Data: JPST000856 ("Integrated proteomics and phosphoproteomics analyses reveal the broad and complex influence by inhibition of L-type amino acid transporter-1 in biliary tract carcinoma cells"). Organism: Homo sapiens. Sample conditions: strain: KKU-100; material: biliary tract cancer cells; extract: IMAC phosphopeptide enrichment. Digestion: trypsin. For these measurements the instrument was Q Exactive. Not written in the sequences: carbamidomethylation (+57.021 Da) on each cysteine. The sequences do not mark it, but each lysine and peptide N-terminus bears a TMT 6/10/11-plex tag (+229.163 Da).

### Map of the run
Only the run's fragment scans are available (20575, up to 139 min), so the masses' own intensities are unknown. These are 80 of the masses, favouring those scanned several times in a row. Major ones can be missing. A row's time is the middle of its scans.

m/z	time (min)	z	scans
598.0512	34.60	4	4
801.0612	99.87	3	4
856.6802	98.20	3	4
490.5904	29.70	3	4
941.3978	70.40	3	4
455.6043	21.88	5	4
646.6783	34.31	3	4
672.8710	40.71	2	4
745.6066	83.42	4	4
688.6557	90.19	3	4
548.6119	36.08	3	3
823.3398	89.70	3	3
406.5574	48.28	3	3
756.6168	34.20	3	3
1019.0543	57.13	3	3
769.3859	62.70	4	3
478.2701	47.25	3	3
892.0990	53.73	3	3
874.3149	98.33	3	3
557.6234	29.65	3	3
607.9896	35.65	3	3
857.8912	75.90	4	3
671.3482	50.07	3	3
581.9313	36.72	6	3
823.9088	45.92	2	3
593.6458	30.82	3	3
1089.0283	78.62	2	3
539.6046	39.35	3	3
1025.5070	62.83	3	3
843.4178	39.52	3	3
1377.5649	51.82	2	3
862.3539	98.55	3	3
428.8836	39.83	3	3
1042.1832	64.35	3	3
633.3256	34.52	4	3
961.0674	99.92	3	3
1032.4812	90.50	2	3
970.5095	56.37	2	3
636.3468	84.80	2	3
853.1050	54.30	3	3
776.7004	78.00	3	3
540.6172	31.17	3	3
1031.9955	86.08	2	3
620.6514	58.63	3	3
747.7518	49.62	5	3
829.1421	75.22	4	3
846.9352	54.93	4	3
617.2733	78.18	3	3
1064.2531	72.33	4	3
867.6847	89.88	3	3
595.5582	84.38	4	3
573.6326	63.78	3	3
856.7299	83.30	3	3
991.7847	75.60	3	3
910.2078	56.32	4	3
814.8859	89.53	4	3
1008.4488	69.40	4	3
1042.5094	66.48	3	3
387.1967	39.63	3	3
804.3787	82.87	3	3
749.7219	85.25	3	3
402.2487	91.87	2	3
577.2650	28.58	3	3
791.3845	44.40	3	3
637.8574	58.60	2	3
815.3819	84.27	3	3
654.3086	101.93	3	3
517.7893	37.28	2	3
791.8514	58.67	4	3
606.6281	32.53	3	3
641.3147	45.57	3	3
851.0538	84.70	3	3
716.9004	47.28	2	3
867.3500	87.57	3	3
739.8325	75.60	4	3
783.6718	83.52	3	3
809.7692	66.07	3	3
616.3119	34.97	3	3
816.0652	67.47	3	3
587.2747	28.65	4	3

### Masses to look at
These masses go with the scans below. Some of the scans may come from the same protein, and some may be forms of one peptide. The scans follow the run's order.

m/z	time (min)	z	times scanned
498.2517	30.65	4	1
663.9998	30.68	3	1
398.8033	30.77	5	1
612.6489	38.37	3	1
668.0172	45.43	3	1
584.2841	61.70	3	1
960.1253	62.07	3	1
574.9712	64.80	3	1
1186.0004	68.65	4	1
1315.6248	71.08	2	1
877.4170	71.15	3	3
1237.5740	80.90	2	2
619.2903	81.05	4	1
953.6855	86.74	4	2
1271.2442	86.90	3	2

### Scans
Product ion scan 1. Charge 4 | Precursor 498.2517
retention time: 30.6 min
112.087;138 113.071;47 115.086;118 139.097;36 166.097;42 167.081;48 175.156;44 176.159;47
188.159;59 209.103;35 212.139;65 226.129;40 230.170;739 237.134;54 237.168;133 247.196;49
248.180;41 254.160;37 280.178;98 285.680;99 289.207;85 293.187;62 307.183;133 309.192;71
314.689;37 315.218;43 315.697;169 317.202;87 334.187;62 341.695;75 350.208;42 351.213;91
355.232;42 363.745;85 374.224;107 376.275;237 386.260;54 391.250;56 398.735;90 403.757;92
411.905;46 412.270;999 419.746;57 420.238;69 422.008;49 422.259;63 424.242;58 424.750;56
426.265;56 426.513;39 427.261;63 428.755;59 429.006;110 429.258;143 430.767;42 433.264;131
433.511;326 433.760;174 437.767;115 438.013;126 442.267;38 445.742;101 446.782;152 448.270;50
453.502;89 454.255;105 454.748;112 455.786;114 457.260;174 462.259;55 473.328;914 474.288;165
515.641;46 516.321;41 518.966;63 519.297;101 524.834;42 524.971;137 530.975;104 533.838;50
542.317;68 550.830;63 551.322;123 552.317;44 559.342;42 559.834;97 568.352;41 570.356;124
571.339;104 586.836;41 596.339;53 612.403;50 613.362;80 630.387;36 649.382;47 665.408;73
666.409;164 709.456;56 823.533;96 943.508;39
Hits:
1. SGM[Oxidation]RS[Phospho]RS[Phospho]PPRPK: 90%
2. S[Phospho]GM[Oxidation]RSRS[Phospho]PPRPK: 5%
From: Splicing factor Cactin (CACTIN, Q8WUQ7)
Interpreted peaks under the best match: 112.087 imm(R-NH3), 230.170 intact tag, 237.168 y2++, 289.207 a1, 315.218 y3++, 317.202 b1, 351.213 int(PPR), 355.232 y4-NH3++, 363.745 y4++, 374.224 b2, 376.275 y1, 403.757 y5-NH3++, 412.270 y5++, 446.782 y6-H3PO4++, 457.260 b3-CH4SO, 473.328 y2, 524.834 y7-H3PO4++, 612.403 y3-NH3, 613.362 b4-CH4SO, 709.456 y4-NH3, 823.533 y5

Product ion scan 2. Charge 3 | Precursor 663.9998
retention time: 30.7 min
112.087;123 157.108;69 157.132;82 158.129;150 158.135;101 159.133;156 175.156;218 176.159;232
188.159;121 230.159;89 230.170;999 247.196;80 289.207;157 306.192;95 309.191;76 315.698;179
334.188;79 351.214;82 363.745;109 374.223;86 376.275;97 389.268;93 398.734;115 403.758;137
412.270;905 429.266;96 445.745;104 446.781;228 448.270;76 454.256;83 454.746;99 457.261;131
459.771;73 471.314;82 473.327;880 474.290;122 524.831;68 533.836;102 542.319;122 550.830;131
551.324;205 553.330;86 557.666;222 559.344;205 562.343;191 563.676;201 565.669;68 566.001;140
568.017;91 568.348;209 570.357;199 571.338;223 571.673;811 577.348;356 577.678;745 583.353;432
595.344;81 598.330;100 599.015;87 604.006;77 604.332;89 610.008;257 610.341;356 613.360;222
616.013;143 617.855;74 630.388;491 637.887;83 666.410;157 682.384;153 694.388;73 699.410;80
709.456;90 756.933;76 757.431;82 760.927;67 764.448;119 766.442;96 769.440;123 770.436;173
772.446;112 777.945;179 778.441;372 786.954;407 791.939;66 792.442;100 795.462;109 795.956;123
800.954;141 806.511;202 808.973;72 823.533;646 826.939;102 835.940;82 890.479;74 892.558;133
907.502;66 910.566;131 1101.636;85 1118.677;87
The same neutral mass as scan 1, at another charge and at about the same time. A modification may sit on another residue here, which would move the fragments between the two sites. Shared peaks include that scan's y1, y2, y4++, y5 and y5++.
Hits:
1. S[Phospho]GM[Oxidation]RSRS[Phospho]PPRPK: 65%
2. SGM[Oxidation]RS[Phospho]RS[Phospho]PPRPK: 25%
3. S[Phospho]GM[Oxidation]RS[Phospho]RSPPRPK: 10%
From: Splicing factor Cactin (CACTIN, Q8WUQ7)
Interpreted peaks under the best match: 112.087 imm(R-NH3), 230.170 intact tag, 351.214 int(PPR), 363.745 y4++, 376.275 y1, 403.758 y5-NH3++, 412.270 y5++, 446.781 y6-H3PO4++, 473.327 y2, 524.831 y7-H3PO4++, 568.348 y8-H3PO4++, 709.456 y4-NH3, 806.511 y5-NH3, 823.533 y5, 892.558 y6-H3PO4

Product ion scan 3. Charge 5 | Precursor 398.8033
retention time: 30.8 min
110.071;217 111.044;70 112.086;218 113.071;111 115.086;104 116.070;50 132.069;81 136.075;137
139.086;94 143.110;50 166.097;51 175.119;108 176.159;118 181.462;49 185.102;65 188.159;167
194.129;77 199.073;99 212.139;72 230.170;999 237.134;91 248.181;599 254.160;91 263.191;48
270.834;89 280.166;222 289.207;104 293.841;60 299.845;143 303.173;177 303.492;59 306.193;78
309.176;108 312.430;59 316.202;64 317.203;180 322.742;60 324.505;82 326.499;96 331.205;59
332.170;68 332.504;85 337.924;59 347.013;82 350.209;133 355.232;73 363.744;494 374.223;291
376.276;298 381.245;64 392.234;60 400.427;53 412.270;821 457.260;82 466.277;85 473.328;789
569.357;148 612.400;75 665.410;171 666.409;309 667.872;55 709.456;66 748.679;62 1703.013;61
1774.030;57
The same neutral mass as scan 1, at another charge and at about the same time. Recurring here: scan 1's b1, b2, y1, y2, y4++ and y5++.
Hits:
1. SGM[Oxidation]RS[Phospho]RS[Phospho]PPRPK: 98%
From: Splicing factor Cactin (CACTIN, Q8WUQ7)
Interpreted peaks: 112.086 imm(R-NH3), 230.170 intact tag, 289.207 a1, 317.203 b1, 355.232 y4-NH3++, 363.744 y4++, 374.223 b2, 376.276 y1, 412.270 y5++, 457.260 b3-CH4SO, 473.328 y2, 612.400 y3-NH3, 709.456 y4-NH3

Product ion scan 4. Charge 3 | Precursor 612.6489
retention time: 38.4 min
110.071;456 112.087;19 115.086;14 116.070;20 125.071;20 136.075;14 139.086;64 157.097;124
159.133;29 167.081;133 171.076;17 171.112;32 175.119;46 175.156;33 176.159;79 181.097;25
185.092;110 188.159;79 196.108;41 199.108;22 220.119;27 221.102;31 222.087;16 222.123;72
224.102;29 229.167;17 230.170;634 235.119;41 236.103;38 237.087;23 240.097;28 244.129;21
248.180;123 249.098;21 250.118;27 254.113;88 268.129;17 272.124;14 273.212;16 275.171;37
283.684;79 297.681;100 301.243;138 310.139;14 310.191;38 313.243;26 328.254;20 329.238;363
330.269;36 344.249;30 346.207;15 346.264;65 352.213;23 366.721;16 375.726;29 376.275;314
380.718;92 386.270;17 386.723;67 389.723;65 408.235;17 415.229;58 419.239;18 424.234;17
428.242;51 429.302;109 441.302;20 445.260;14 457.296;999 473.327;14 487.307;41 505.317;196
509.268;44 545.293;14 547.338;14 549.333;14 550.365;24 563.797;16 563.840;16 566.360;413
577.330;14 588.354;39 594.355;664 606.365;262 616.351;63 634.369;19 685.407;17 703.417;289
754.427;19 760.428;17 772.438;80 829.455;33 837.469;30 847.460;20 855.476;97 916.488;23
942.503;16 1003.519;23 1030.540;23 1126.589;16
Hits:
1. VQHPSSTS[Phospho]PTEK: 70%
2. VQHPS[Phospho]STSPTEK: 15%
3. VQHPSS[Phospho]TSPTEK: 10%
From: DNA excision repair protein ERCC-6 (ERCC6, Q03468)
Interpreted peaks under the best match: 110.071 imm(H), 157.097 int(PS-CO), 167.081 int(PS-H2O), 171.112 int(PT-CO), 181.097 int(PT-H2O), 185.092 int(PS), 199.108 int(PT), 230.170 intact tag, 235.119 int(HP), 254.113 int(PSS-H2O), 272.124 int(PSS), 297.681 b3++, 301.243 a1, 329.238 b1, 346.207 b4++, 352.213 y4++, 376.275 y1, 380.718 b5-H2O++, 386.723 y5-H3PO4++, 389.723 b5++, 424.234 b6-H2O++, 429.302 a2, 457.296 b2, 487.307 y2-H2O, 505.317 y2, 566.360 a3, 577.330 b3-NH3, 588.354 y3-H2O, 594.355 b3, 606.365 y3, 685.407 y4-H2O, 703.417 y4, 760.428 b5-H2O, 772.438 y5-H3PO4, 847.460 b6-H2O

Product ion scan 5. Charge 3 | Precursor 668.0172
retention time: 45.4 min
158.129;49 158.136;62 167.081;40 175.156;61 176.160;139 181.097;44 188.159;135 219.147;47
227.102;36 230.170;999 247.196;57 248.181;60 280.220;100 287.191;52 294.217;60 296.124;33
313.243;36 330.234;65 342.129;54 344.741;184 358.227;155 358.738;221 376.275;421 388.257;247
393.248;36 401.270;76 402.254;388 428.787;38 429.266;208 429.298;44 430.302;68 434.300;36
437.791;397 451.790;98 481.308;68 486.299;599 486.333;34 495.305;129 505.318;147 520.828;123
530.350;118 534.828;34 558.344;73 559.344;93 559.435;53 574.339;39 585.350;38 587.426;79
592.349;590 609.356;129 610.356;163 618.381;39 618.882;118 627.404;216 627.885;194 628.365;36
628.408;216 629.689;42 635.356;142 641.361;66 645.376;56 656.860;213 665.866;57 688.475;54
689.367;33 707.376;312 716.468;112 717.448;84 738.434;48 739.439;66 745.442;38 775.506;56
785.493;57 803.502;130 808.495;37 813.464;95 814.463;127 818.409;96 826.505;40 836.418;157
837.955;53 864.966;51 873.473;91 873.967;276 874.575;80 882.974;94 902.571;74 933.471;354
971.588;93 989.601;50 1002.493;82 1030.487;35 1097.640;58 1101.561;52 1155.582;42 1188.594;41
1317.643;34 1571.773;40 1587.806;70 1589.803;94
Hits:
1. KESVS[Phospho]PEDSEK: 99%
From: Replication factor C subunit 1 (RFC1, P35251)
Interpreted peaks: 227.102 int(PE), 230.170 intact tag, 294.217 b1++, 342.129 int(PED), 358.738 b2++, 376.275 y1, 393.248 b3-H2O++, 402.254 b3++, 451.790 b4++, 486.299 b5-H3PO4++, 505.318 y2, 534.828 b6-H3PO4++, 559.435 a1, 574.339 y3-H2O, 587.426 b1, 592.349 y3, 635.356 precursor-H3PO4+++, 656.860 b8-H3PO4++, 688.475 a2, 689.367 y4-H2O, 707.376 y4, 716.468 b2, 775.506 a3, 785.493 b3-H2O, 803.502 b3, 818.409 y5-H2O, 836.418 y5, 874.575 a4, 902.571 b4, 933.471 y6, 971.588 b5-H3PO4, 1002.493 y7-H3PO4, 1101.561 y8-H3PO4, 1188.594 y9-H3PO4, 1317.643 y10-H3PO4

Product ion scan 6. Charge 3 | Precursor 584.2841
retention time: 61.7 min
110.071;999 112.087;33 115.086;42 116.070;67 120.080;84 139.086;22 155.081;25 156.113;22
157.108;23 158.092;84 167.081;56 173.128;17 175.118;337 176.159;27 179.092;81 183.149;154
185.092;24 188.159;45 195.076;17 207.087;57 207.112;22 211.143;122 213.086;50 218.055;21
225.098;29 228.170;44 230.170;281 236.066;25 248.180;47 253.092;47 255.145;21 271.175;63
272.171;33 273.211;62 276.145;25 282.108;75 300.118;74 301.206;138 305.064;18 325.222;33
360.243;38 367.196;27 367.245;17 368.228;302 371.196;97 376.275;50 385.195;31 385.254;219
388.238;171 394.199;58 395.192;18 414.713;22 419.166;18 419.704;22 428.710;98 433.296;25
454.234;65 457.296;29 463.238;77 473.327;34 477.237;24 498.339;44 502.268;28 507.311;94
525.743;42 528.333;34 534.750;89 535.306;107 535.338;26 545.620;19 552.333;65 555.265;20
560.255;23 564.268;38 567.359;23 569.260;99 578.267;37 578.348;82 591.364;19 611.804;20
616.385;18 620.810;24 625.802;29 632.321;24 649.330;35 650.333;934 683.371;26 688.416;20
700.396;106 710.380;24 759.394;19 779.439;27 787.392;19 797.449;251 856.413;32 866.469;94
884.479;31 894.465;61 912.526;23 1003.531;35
Hits:
1. ASFDHS[Phospho]PDSLPLR: 99%
From: Lysine-specific histone demethylase 2 (KDM1B, Q8NB78)
Interpreted peaks: 110.071 imm(H), 112.087 imm(R-NH3), 120.080 imm(F), 157.108 y1-H2O, 158.092 y1-NH3, 175.118 y1, 183.149 int(LP-CO), 185.092 int(PD-CO), 211.143 int(LP), 213.086 int(PD), 225.098 int(DH-CO), 230.170 intact tag, 253.092 int(DH), 271.175 y2-NH3, 273.211 a1, 282.108 int(PDS-H2O), 300.118 int(PDS), 301.206 b1, 305.064 int(HS[Phospho]), 360.243 a2, 367.245 y3-H2O, 368.228 y3-NH3, 385.195 b5-H2O++, 385.254 y3, 388.238 b2, 394.199 b5++, 428.710 b6-H3PO4++, 477.237 b7-H3PO4++, 498.339 y4, 502.268 y9-H3PO4++, 507.311 a3, 534.750 b8-H3PO4++, 535.306 b3, 567.359 y5-H2O, 578.267 b9-H3PO4++, 632.321 b4-H2O, 650.333 b4, 683.371 y6-NH3, 700.396 y6, 759.394 a5, 779.439 y7-H2O, 787.392 b5, 797.449 y7, 856.413 b6-H3PO4, 866.469 y8-H3PO4, 1003.531 y9-H3PO4

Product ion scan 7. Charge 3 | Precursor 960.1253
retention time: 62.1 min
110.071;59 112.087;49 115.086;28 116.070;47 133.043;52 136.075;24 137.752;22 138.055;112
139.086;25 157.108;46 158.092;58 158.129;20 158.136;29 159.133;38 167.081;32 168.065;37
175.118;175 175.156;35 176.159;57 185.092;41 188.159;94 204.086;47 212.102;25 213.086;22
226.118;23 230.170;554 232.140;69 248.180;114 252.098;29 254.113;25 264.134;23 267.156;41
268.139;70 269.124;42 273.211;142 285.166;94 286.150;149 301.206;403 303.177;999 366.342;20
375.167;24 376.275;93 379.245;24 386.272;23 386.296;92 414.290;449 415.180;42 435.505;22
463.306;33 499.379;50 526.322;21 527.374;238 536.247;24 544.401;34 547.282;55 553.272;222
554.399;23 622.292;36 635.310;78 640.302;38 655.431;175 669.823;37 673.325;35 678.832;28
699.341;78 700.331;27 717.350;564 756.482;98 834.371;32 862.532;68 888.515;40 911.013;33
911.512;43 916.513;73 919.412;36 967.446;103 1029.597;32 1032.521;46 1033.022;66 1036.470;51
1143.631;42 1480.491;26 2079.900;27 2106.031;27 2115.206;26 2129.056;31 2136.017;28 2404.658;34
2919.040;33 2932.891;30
Hits:
1. ALIQTCLNSPDS[Phospho]PPRSDPTTDQR: 70%
2. ALIQTCLNS[Phospho]PDSPPRSDPTTDQR: 30%
From: Serum response factor (SRF, P11831)
Interpreted peaks under the best match: 112.087 imm(R-NH3), 133.043 imm(C(cam)), 157.108 y1-H2O, 158.092 y1-NH3, 167.081 int(SP-H2O), 175.118 y1, 185.092 int(SP), 213.086 int(PD), 230.170 intact tag, 273.211 a1, 285.166 y2-H2O, 286.150 y2-NH3, 301.206 b1, 303.177 y2, 375.167 int(TCL), 386.296 a2, 414.290 b2, 415.180 int(DPTT), 499.379 a3, 527.374 b3, 553.272 int(PPRSD), 635.310 y11++, 655.431 b4, 669.823 y12-H3PO4++, 699.341 y6-H2O, 700.331 y6-NH3, 717.350 y6, 756.482 b5, 888.515 a6, 916.513 b6, 919.412 y8, 1029.597 b7, 1032.521 b17-H3PO4++, 1033.022 b17-H3PO4++ iso1, 1143.631 b8

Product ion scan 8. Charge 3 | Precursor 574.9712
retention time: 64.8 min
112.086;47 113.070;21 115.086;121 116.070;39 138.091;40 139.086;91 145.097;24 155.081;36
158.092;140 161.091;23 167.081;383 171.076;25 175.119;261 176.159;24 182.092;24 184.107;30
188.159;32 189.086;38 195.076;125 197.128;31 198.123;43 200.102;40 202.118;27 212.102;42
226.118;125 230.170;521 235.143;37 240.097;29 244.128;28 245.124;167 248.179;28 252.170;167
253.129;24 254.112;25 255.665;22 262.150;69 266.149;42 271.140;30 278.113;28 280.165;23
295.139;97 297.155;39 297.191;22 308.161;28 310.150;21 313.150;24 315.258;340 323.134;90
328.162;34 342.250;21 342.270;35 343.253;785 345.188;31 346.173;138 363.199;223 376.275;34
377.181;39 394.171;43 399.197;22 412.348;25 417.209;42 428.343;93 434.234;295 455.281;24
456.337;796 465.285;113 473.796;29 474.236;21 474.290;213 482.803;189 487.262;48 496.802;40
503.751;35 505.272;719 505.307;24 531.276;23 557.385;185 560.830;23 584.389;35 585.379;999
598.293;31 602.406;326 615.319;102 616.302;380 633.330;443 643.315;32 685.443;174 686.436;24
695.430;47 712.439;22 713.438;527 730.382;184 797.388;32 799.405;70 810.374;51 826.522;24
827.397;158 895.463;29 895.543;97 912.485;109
Hits:
1. IIEQLS[Phospho]PQAATSR: 99%
From: DNA excision repair protein ERCC-6 (ERCC6, Q03468)
Interpreted peaks: 112.086 imm(R-NH3), 158.092 y1-NH3, 161.091 int(TS-CO), 171.076 int(TS-H2O), 175.119 y1, 189.086 int(TS), 198.123 int(PQ-CO), 200.102 int(QA), 226.118 int(PQ), 230.170 intact tag, 244.128 int(AAT), 245.124 y2-NH3, 262.150 y2, 271.140 int(QAA), 297.155 int(PQA), 308.161 y6-H2O++, 315.258 a1, 343.253 b1, 345.188 y3-H2O, 346.173 y3-NH3, 363.199 y3, 417.209 y4-NH3, 428.343 a2, 434.234 y4, 456.337 b2, 487.262 y5-H2O, 505.272 y5, 557.385 a3, 585.379 b3, 615.319 y6-H2O, 616.302 y6-NH3, 633.330 y6, 685.443 a4, 695.430 b4-H2O, 713.438 b4, 730.382 y7, 799.405 y8-H3PO4, 826.522 b5, 895.543 b6-H3PO4, 912.485 y9-H3PO4

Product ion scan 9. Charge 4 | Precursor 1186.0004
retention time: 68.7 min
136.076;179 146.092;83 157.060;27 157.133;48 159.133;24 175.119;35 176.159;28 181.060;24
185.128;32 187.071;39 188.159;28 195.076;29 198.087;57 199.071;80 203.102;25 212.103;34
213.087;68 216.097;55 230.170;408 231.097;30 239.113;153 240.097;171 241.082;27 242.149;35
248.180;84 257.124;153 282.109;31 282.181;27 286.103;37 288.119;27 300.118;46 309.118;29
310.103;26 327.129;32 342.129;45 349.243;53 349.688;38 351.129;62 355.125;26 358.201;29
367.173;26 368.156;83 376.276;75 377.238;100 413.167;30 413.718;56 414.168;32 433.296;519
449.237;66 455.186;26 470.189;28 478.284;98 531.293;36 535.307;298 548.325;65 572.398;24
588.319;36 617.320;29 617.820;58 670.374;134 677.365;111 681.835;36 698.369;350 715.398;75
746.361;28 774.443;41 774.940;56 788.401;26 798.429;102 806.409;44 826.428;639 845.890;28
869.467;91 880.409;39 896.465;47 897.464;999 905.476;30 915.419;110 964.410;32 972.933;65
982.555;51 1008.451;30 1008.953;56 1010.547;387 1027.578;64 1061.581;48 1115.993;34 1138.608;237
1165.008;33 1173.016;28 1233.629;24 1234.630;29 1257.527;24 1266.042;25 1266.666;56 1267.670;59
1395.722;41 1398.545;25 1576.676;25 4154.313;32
Hits:
1. FTGYQAIQQQSSSETEGEGGNTADAS[Phospho]S[Phospho]EEEGDRVEEDGK: 30%
From: Hepatoma-derived growth factor-related protein 3 (HDGFL3, Q9Y3E1), if the peptide is right
Interpreted peaks: 136.076 imm(Y), 157.133 int(AI-CO), 185.128 int(AI), 187.071 int(EG), 198.087 int(QS-H2O), 203.102 int(ET-CO), 213.087 int(ET-H2O), 216.097 int(QS), 230.170 intact tag, 231.097 int(ET), 242.149 int(IQ), 257.124 int(QQ), 288.119 int(TEG), 349.243 a1, 376.276 y1, 377.238 b1, 433.296 y2, 478.284 b2, 531.293 y7++, 535.307 b3, 548.325 y3, 617.320 y9++, 670.374 a4, 677.365 y4, 681.835 y10++, 698.369 b4, 746.361 y11++, 788.401 y5-H2O, 798.429 a5, 806.409 y5, 826.428 b5, 869.467 a6, 897.464 b6, 905.476 y6, 964.410 y15-H3PO4++, 982.555 a7, 1010.547 b7, 1061.581 y7, 1138.608 b8, 1233.629 y9, 1234.630 y9 iso1, 1266.666 b9, 1267.670 b9 iso1

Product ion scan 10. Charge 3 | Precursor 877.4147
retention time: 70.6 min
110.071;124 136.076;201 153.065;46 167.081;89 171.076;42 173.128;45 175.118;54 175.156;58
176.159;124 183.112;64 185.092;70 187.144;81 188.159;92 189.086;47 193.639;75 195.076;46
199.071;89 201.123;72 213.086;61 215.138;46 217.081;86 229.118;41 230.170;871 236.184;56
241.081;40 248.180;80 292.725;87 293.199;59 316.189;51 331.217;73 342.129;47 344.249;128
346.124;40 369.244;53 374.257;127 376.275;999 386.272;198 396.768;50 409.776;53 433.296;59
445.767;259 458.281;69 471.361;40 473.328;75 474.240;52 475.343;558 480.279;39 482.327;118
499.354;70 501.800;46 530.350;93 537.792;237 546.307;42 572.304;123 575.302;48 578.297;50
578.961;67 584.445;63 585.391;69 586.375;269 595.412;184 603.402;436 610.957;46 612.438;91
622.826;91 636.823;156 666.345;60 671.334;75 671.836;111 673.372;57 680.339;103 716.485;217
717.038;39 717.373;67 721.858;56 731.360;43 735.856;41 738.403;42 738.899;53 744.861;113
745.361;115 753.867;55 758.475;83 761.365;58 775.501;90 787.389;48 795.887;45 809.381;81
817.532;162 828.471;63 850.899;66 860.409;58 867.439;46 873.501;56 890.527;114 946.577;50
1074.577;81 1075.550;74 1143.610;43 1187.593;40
Hits:
1. RIIYDS[Phospho]DS[Phospho]ESEETLQVK: 50%
2. RIIYDS[Phospho]DSES[Phospho]EETLQVK: 45%
From: Replication factor C subunit 1 (RFC1, P35251)
Interpreted peaks under the best match: 136.076 imm(Y), 187.144 int(TL-CO), 189.086 int(ES-CO), 193.639 b1++, 199.071 int(ES-H2O), 215.138 int(TL), 217.081 int(ES), 230.170 intact tag, 346.124 int(ESE), 376.275 y1, 386.272 b1, 445.767 b5++, 471.361 a2, 475.343 y2, 480.279 b6-H3PO4++, 482.327 b2-NH3, 499.354 b2, 537.792 b7-H3PO4++, 584.445 a3, 585.391 y3-H2O, 586.375 y3-NH3, 595.412 b3-NH3, 603.402 y3, 612.438 b3, 716.485 y4, 758.475 b4-NH3, 775.501 b4, 817.532 y5, 873.501 b5-NH3, 890.527 b5, 946.577 y6, 1074.577 b7-H3PO4

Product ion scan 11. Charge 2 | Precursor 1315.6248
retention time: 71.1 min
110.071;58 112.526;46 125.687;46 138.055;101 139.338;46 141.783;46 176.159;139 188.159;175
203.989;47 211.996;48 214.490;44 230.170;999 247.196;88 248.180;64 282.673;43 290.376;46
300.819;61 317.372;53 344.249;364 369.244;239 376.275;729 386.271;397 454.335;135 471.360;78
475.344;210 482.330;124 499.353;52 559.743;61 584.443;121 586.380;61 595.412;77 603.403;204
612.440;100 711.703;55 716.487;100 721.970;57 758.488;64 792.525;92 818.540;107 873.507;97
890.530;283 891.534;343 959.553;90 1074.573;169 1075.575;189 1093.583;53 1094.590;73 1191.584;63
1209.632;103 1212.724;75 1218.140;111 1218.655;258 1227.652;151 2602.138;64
Hits:
1. RIIYDS[Phospho]DS[Phospho]ESEETLQVK: 30%
2. RIIYDS[Phospho]DSES[Phospho]EETLQVK: 25%
3. RIIYDSDS[Phospho]ES[Phospho]EETLQVK: 15%
4. RIIYDS[Phospho]DSESEET[Phospho]LQVK: 10%
From: Replication factor C subunit 1 (RFC1, P35251)
Interpreted peaks under the best match: 230.170 intact tag, 376.275 y1, 386.271 b1, 471.360 a2, 475.344 y2, 482.330 b2-NH3, 499.353 b2, 584.443 a3, 586.380 y3-NH3, 595.412 b3-NH3, 603.403 y3, 612.440 b3, 716.487 y4, 873.507 b5-NH3, 890.530 b5, 959.553 b6-H3PO4, 1074.573 b7-H3PO4, 1075.575 b7-H3PO4 iso1

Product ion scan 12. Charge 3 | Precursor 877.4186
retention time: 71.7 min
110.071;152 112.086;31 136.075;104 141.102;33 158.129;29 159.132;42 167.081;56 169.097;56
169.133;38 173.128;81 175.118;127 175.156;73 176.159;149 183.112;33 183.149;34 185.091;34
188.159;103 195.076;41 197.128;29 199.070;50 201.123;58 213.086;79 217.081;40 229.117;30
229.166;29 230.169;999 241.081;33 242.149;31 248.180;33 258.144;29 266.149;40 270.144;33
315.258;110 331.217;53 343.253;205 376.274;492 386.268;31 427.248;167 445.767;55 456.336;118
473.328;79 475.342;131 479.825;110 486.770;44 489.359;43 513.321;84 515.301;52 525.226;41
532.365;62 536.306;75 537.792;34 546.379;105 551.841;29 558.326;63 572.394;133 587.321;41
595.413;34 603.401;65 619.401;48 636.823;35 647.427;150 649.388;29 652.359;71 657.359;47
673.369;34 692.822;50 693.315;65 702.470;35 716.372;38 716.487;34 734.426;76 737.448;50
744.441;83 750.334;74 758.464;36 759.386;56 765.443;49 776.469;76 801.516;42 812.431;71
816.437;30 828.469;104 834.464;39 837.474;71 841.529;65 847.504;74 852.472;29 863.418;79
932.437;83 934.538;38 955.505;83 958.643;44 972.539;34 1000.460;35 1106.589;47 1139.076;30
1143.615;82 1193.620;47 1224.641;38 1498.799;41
Hits:
1. RIIYDS[Phospho]DSESEET[Phospho]LQVK: 40%
2. RIIYDS[Phospho]DSES[Phospho]EETLQVK: 20%
3. RIIYDS[Phospho]DS[Phospho]ESEETLQVK: 15%
4. RIIYDSDSES[Phospho]EET[Phospho]LQVK: 5%
From: Replication factor C subunit 1 (RFC1, P35251), if the peptide is right
Interpreted peaks under the best match: 112.086 imm(R-NH3), 136.075 imm(Y), 230.169 intact tag, 376.274 y1, 386.268 b1, 445.767 b5++, 475.342 y2, 537.792 b7-H3PO4++, 595.413 b3-NH3, 603.401 y3, 716.487 y4

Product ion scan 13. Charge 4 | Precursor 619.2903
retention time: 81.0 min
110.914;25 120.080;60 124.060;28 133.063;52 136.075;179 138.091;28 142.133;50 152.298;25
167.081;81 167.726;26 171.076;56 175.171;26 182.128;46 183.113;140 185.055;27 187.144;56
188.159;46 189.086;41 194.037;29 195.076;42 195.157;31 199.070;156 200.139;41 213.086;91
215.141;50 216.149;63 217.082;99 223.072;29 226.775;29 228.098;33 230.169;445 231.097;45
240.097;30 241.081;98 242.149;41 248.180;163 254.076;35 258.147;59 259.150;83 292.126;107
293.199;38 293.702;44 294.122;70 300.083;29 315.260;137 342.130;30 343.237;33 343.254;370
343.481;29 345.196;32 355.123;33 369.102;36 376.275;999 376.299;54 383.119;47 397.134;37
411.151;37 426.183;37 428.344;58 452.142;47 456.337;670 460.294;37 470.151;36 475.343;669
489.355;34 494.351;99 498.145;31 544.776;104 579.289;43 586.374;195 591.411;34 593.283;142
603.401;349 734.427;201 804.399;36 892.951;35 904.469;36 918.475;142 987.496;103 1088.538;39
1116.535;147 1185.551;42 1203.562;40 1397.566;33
Hits:
1. IIYDS[Phospho]DSES[Phospho]EETLQVK: 25%
2. IIYDS[Phospho]DS[Phospho]ESEETLQVK: 20%
3. IIYDS[Phospho]DSESEET[Phospho]LQVK: 20%
4. IIYDSDS[Phospho]ES[Phospho]EETLQVK: 10%
From: Replication factor C subunit 1 (RFC1, P35251), if the peptide is right
Interpreted peaks under the best match: 136.075 imm(Y), 187.144 int(TL-CO), 189.086 int(SE-CO), 199.070 int(SE-H2O), 213.086 int(ET-H2O), 215.141 int(TL), 217.082 int(SE), 230.169 intact tag, 231.097 int(ET), 242.149 int(LQ), 315.260 a1, 343.254 b1, 376.275 y1, 428.344 a2, 456.337 b2, 475.343 y2, 586.374 y3-NH3, 591.411 a3, 603.401 y3, 734.427 b4, 918.475 b6-H3PO4

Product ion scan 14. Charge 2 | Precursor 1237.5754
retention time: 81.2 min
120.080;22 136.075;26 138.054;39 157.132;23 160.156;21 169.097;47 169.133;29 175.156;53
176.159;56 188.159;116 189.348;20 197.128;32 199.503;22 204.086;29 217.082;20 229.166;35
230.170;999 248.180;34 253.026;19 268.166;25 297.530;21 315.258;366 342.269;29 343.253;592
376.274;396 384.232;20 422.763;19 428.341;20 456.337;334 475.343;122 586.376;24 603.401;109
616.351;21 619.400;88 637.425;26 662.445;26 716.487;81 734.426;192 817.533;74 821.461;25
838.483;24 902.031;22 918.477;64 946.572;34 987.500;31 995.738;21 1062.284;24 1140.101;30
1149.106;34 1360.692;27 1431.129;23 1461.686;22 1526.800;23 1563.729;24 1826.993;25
Hits:
1. IIYDS[Phospho]DSES[Phospho]EETLQVK: 40%
2. IIYDSDS[Phospho]ES[Phospho]EETLQVK: 35%
3. IIYDS[Phospho]DS[Phospho]ESEETLQVK: 20%
From: Replication factor C subunit 1 (RFC1, P35251)
Interpreted peaks under the best match: 136.075 imm(Y), 217.082 int(SE), 230.170 intact tag, 315.258 a1, 343.253 b1, 376.274 y1, 428.341 a2, 456.337 b2, 475.343 y2, 586.376 y3-NH3, 603.401 y3, 619.400 b3, 716.487 y4, 734.426 b4, 817.533 y5, 918.477 b6-H3PO4, 946.572 y6

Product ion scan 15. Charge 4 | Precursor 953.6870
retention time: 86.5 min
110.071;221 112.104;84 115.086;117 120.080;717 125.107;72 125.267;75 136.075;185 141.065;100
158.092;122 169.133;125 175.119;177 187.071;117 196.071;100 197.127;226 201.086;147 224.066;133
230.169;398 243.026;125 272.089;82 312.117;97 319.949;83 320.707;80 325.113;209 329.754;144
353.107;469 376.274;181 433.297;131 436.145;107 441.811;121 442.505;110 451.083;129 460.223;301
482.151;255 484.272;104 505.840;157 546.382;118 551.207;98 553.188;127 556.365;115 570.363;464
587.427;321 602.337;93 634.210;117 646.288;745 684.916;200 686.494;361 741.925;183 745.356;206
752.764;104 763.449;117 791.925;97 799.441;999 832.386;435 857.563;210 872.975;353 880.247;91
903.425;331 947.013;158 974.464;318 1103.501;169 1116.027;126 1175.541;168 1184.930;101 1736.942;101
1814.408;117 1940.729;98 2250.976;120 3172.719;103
Hits:
1. KVPVQEIDDDFFPS[Phospho]S[Phospho]GEEAEAASVGEGGGGGR: 99%
From: DNA excision repair protein ERCC-6 (ERCC6, Q03468)
Interpreted peaks: 120.080 imm(F), 158.092 y1-NH3, 169.133 int(VP-CO), 175.119 y1, 187.071 int(GE), 197.127 int(VP), 201.086 int(EA), 230.169 intact tag, 433.297 b4-NH3++, 441.811 b4++, 460.223 y6, 505.840 b5++, 570.363 b6++, 587.427 b1, 646.288 y8, 686.494 b2, 741.925 b9++, 745.356 y9, 799.441 b10++, 832.386 y10, 872.975 b11++, 903.425 y11, 974.464 y12, 1103.501 y13

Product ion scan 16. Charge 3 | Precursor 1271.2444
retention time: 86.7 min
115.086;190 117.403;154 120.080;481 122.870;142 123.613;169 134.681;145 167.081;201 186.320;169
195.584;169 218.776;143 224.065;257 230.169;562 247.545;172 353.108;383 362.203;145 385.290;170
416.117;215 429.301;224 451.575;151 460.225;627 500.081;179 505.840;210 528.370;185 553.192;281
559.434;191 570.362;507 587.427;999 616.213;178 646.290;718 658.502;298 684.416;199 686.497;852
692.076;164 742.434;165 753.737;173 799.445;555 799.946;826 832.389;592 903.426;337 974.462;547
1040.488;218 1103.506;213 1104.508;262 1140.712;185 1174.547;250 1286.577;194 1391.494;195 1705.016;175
Same neutral mass as scan 15, at another charge and at about the same time. Shared peaks include that scan's b6++, b10++, y6, y8, y10, y11, y12 and y13.
Hits:
1. KVPVQEIDDDFFPS[Phospho]S[Phospho]GEEAEAASVGEGGGGGR: 90%
From: DNA excision repair protein ERCC-6 (ERCC6, Q03468)
Interpreted peaks: 120.080 imm(F), 230.169 intact tag, 460.225 y6, 505.840 b5++, 559.434 a1, 570.362 b6++, 587.427 b1, 646.290 y8, 658.502 a2, 684.416 b8++, 686.497 b2, 799.445 b10++, 799.946 b10++ iso1, 832.389 y10, 903.426 y11, 974.462 y12, 1103.506 y13, 1104.508 y13 iso1, 1174.547 y14

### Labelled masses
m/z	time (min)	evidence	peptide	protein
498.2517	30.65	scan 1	SGM[Oxidation]RS[Phospho]RS[Phospho]PPRPK (site uncertain)	CACTIN
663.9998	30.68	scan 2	S[Phospho]GM[Oxidation]RSRS[Phospho]PPRPK (site uncertain)	CACTIN
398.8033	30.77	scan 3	SGM[Oxidation]RS[Phospho]RS[Phospho]PPRPK	CACTIN
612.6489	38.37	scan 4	VQHPSSTS[Phospho]PTEK (site uncertain)	ERCC6
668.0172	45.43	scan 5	KESVS[Phospho]PEDSEK	RFC1
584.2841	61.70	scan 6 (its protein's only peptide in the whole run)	ASFDHS[Phospho]PDSLPLR	KDM1B (rests on one peptide)
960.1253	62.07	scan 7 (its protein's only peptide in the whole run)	ALIQTCLNSPDS[Phospho]PPRSDPTTDQR (site uncertain)	SRF (rests on one peptide)
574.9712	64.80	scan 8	IIEQLS[Phospho]PQAATSR	ERCC6
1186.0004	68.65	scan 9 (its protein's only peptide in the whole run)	FTGYQAIQQQSSSETEGEGGNTADAS[Phospho]S[Phospho]EEEGDRVEEDGK (only a guess)	HDGFL3, if the peptide is right (rests on one peptide)
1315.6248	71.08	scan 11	RIIYDS[Phospho]DS[Phospho]ESEETLQVK (site uncertain)	RFC1
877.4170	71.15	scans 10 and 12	RIIYDS[Phospho]DS[Phospho]ESEETLQVK (site uncertain)	RFC1
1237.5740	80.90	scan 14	IIYDS[Phospho]DSES[Phospho]EETLQVK (site uncertain)	RFC1
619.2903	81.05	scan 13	IIYDS[Phospho]DSES[Phospho]EETLQVK (only a guess)	RFC1, if the peptide is right
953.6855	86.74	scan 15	KVPVQEIDDDFFPS[Phospho]S[Phospho]GEEAEAASVGEGGGGGR	ERCC6
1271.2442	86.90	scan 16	KVPVQEIDDDFFPS[Phospho]S[Phospho]GEEAEAASVGEGGGGGR	ERCC6

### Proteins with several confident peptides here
- Scans 4, 8, 15 and 16: 3 peptides of DNA excision repair protein ERCC-6 (ERCC6, Q03468). These scans cover residues 153-165, 416-447 and 1341-1352 of its 1493 residues.
- Scans 5, 10, 11 and 14: 3 peptides of Replication factor C subunit 1 (RFC1, P35251). These scans cover residues 64-80 and 364-374 of its 1148 residues. Scans 12 and 13 may belong here too.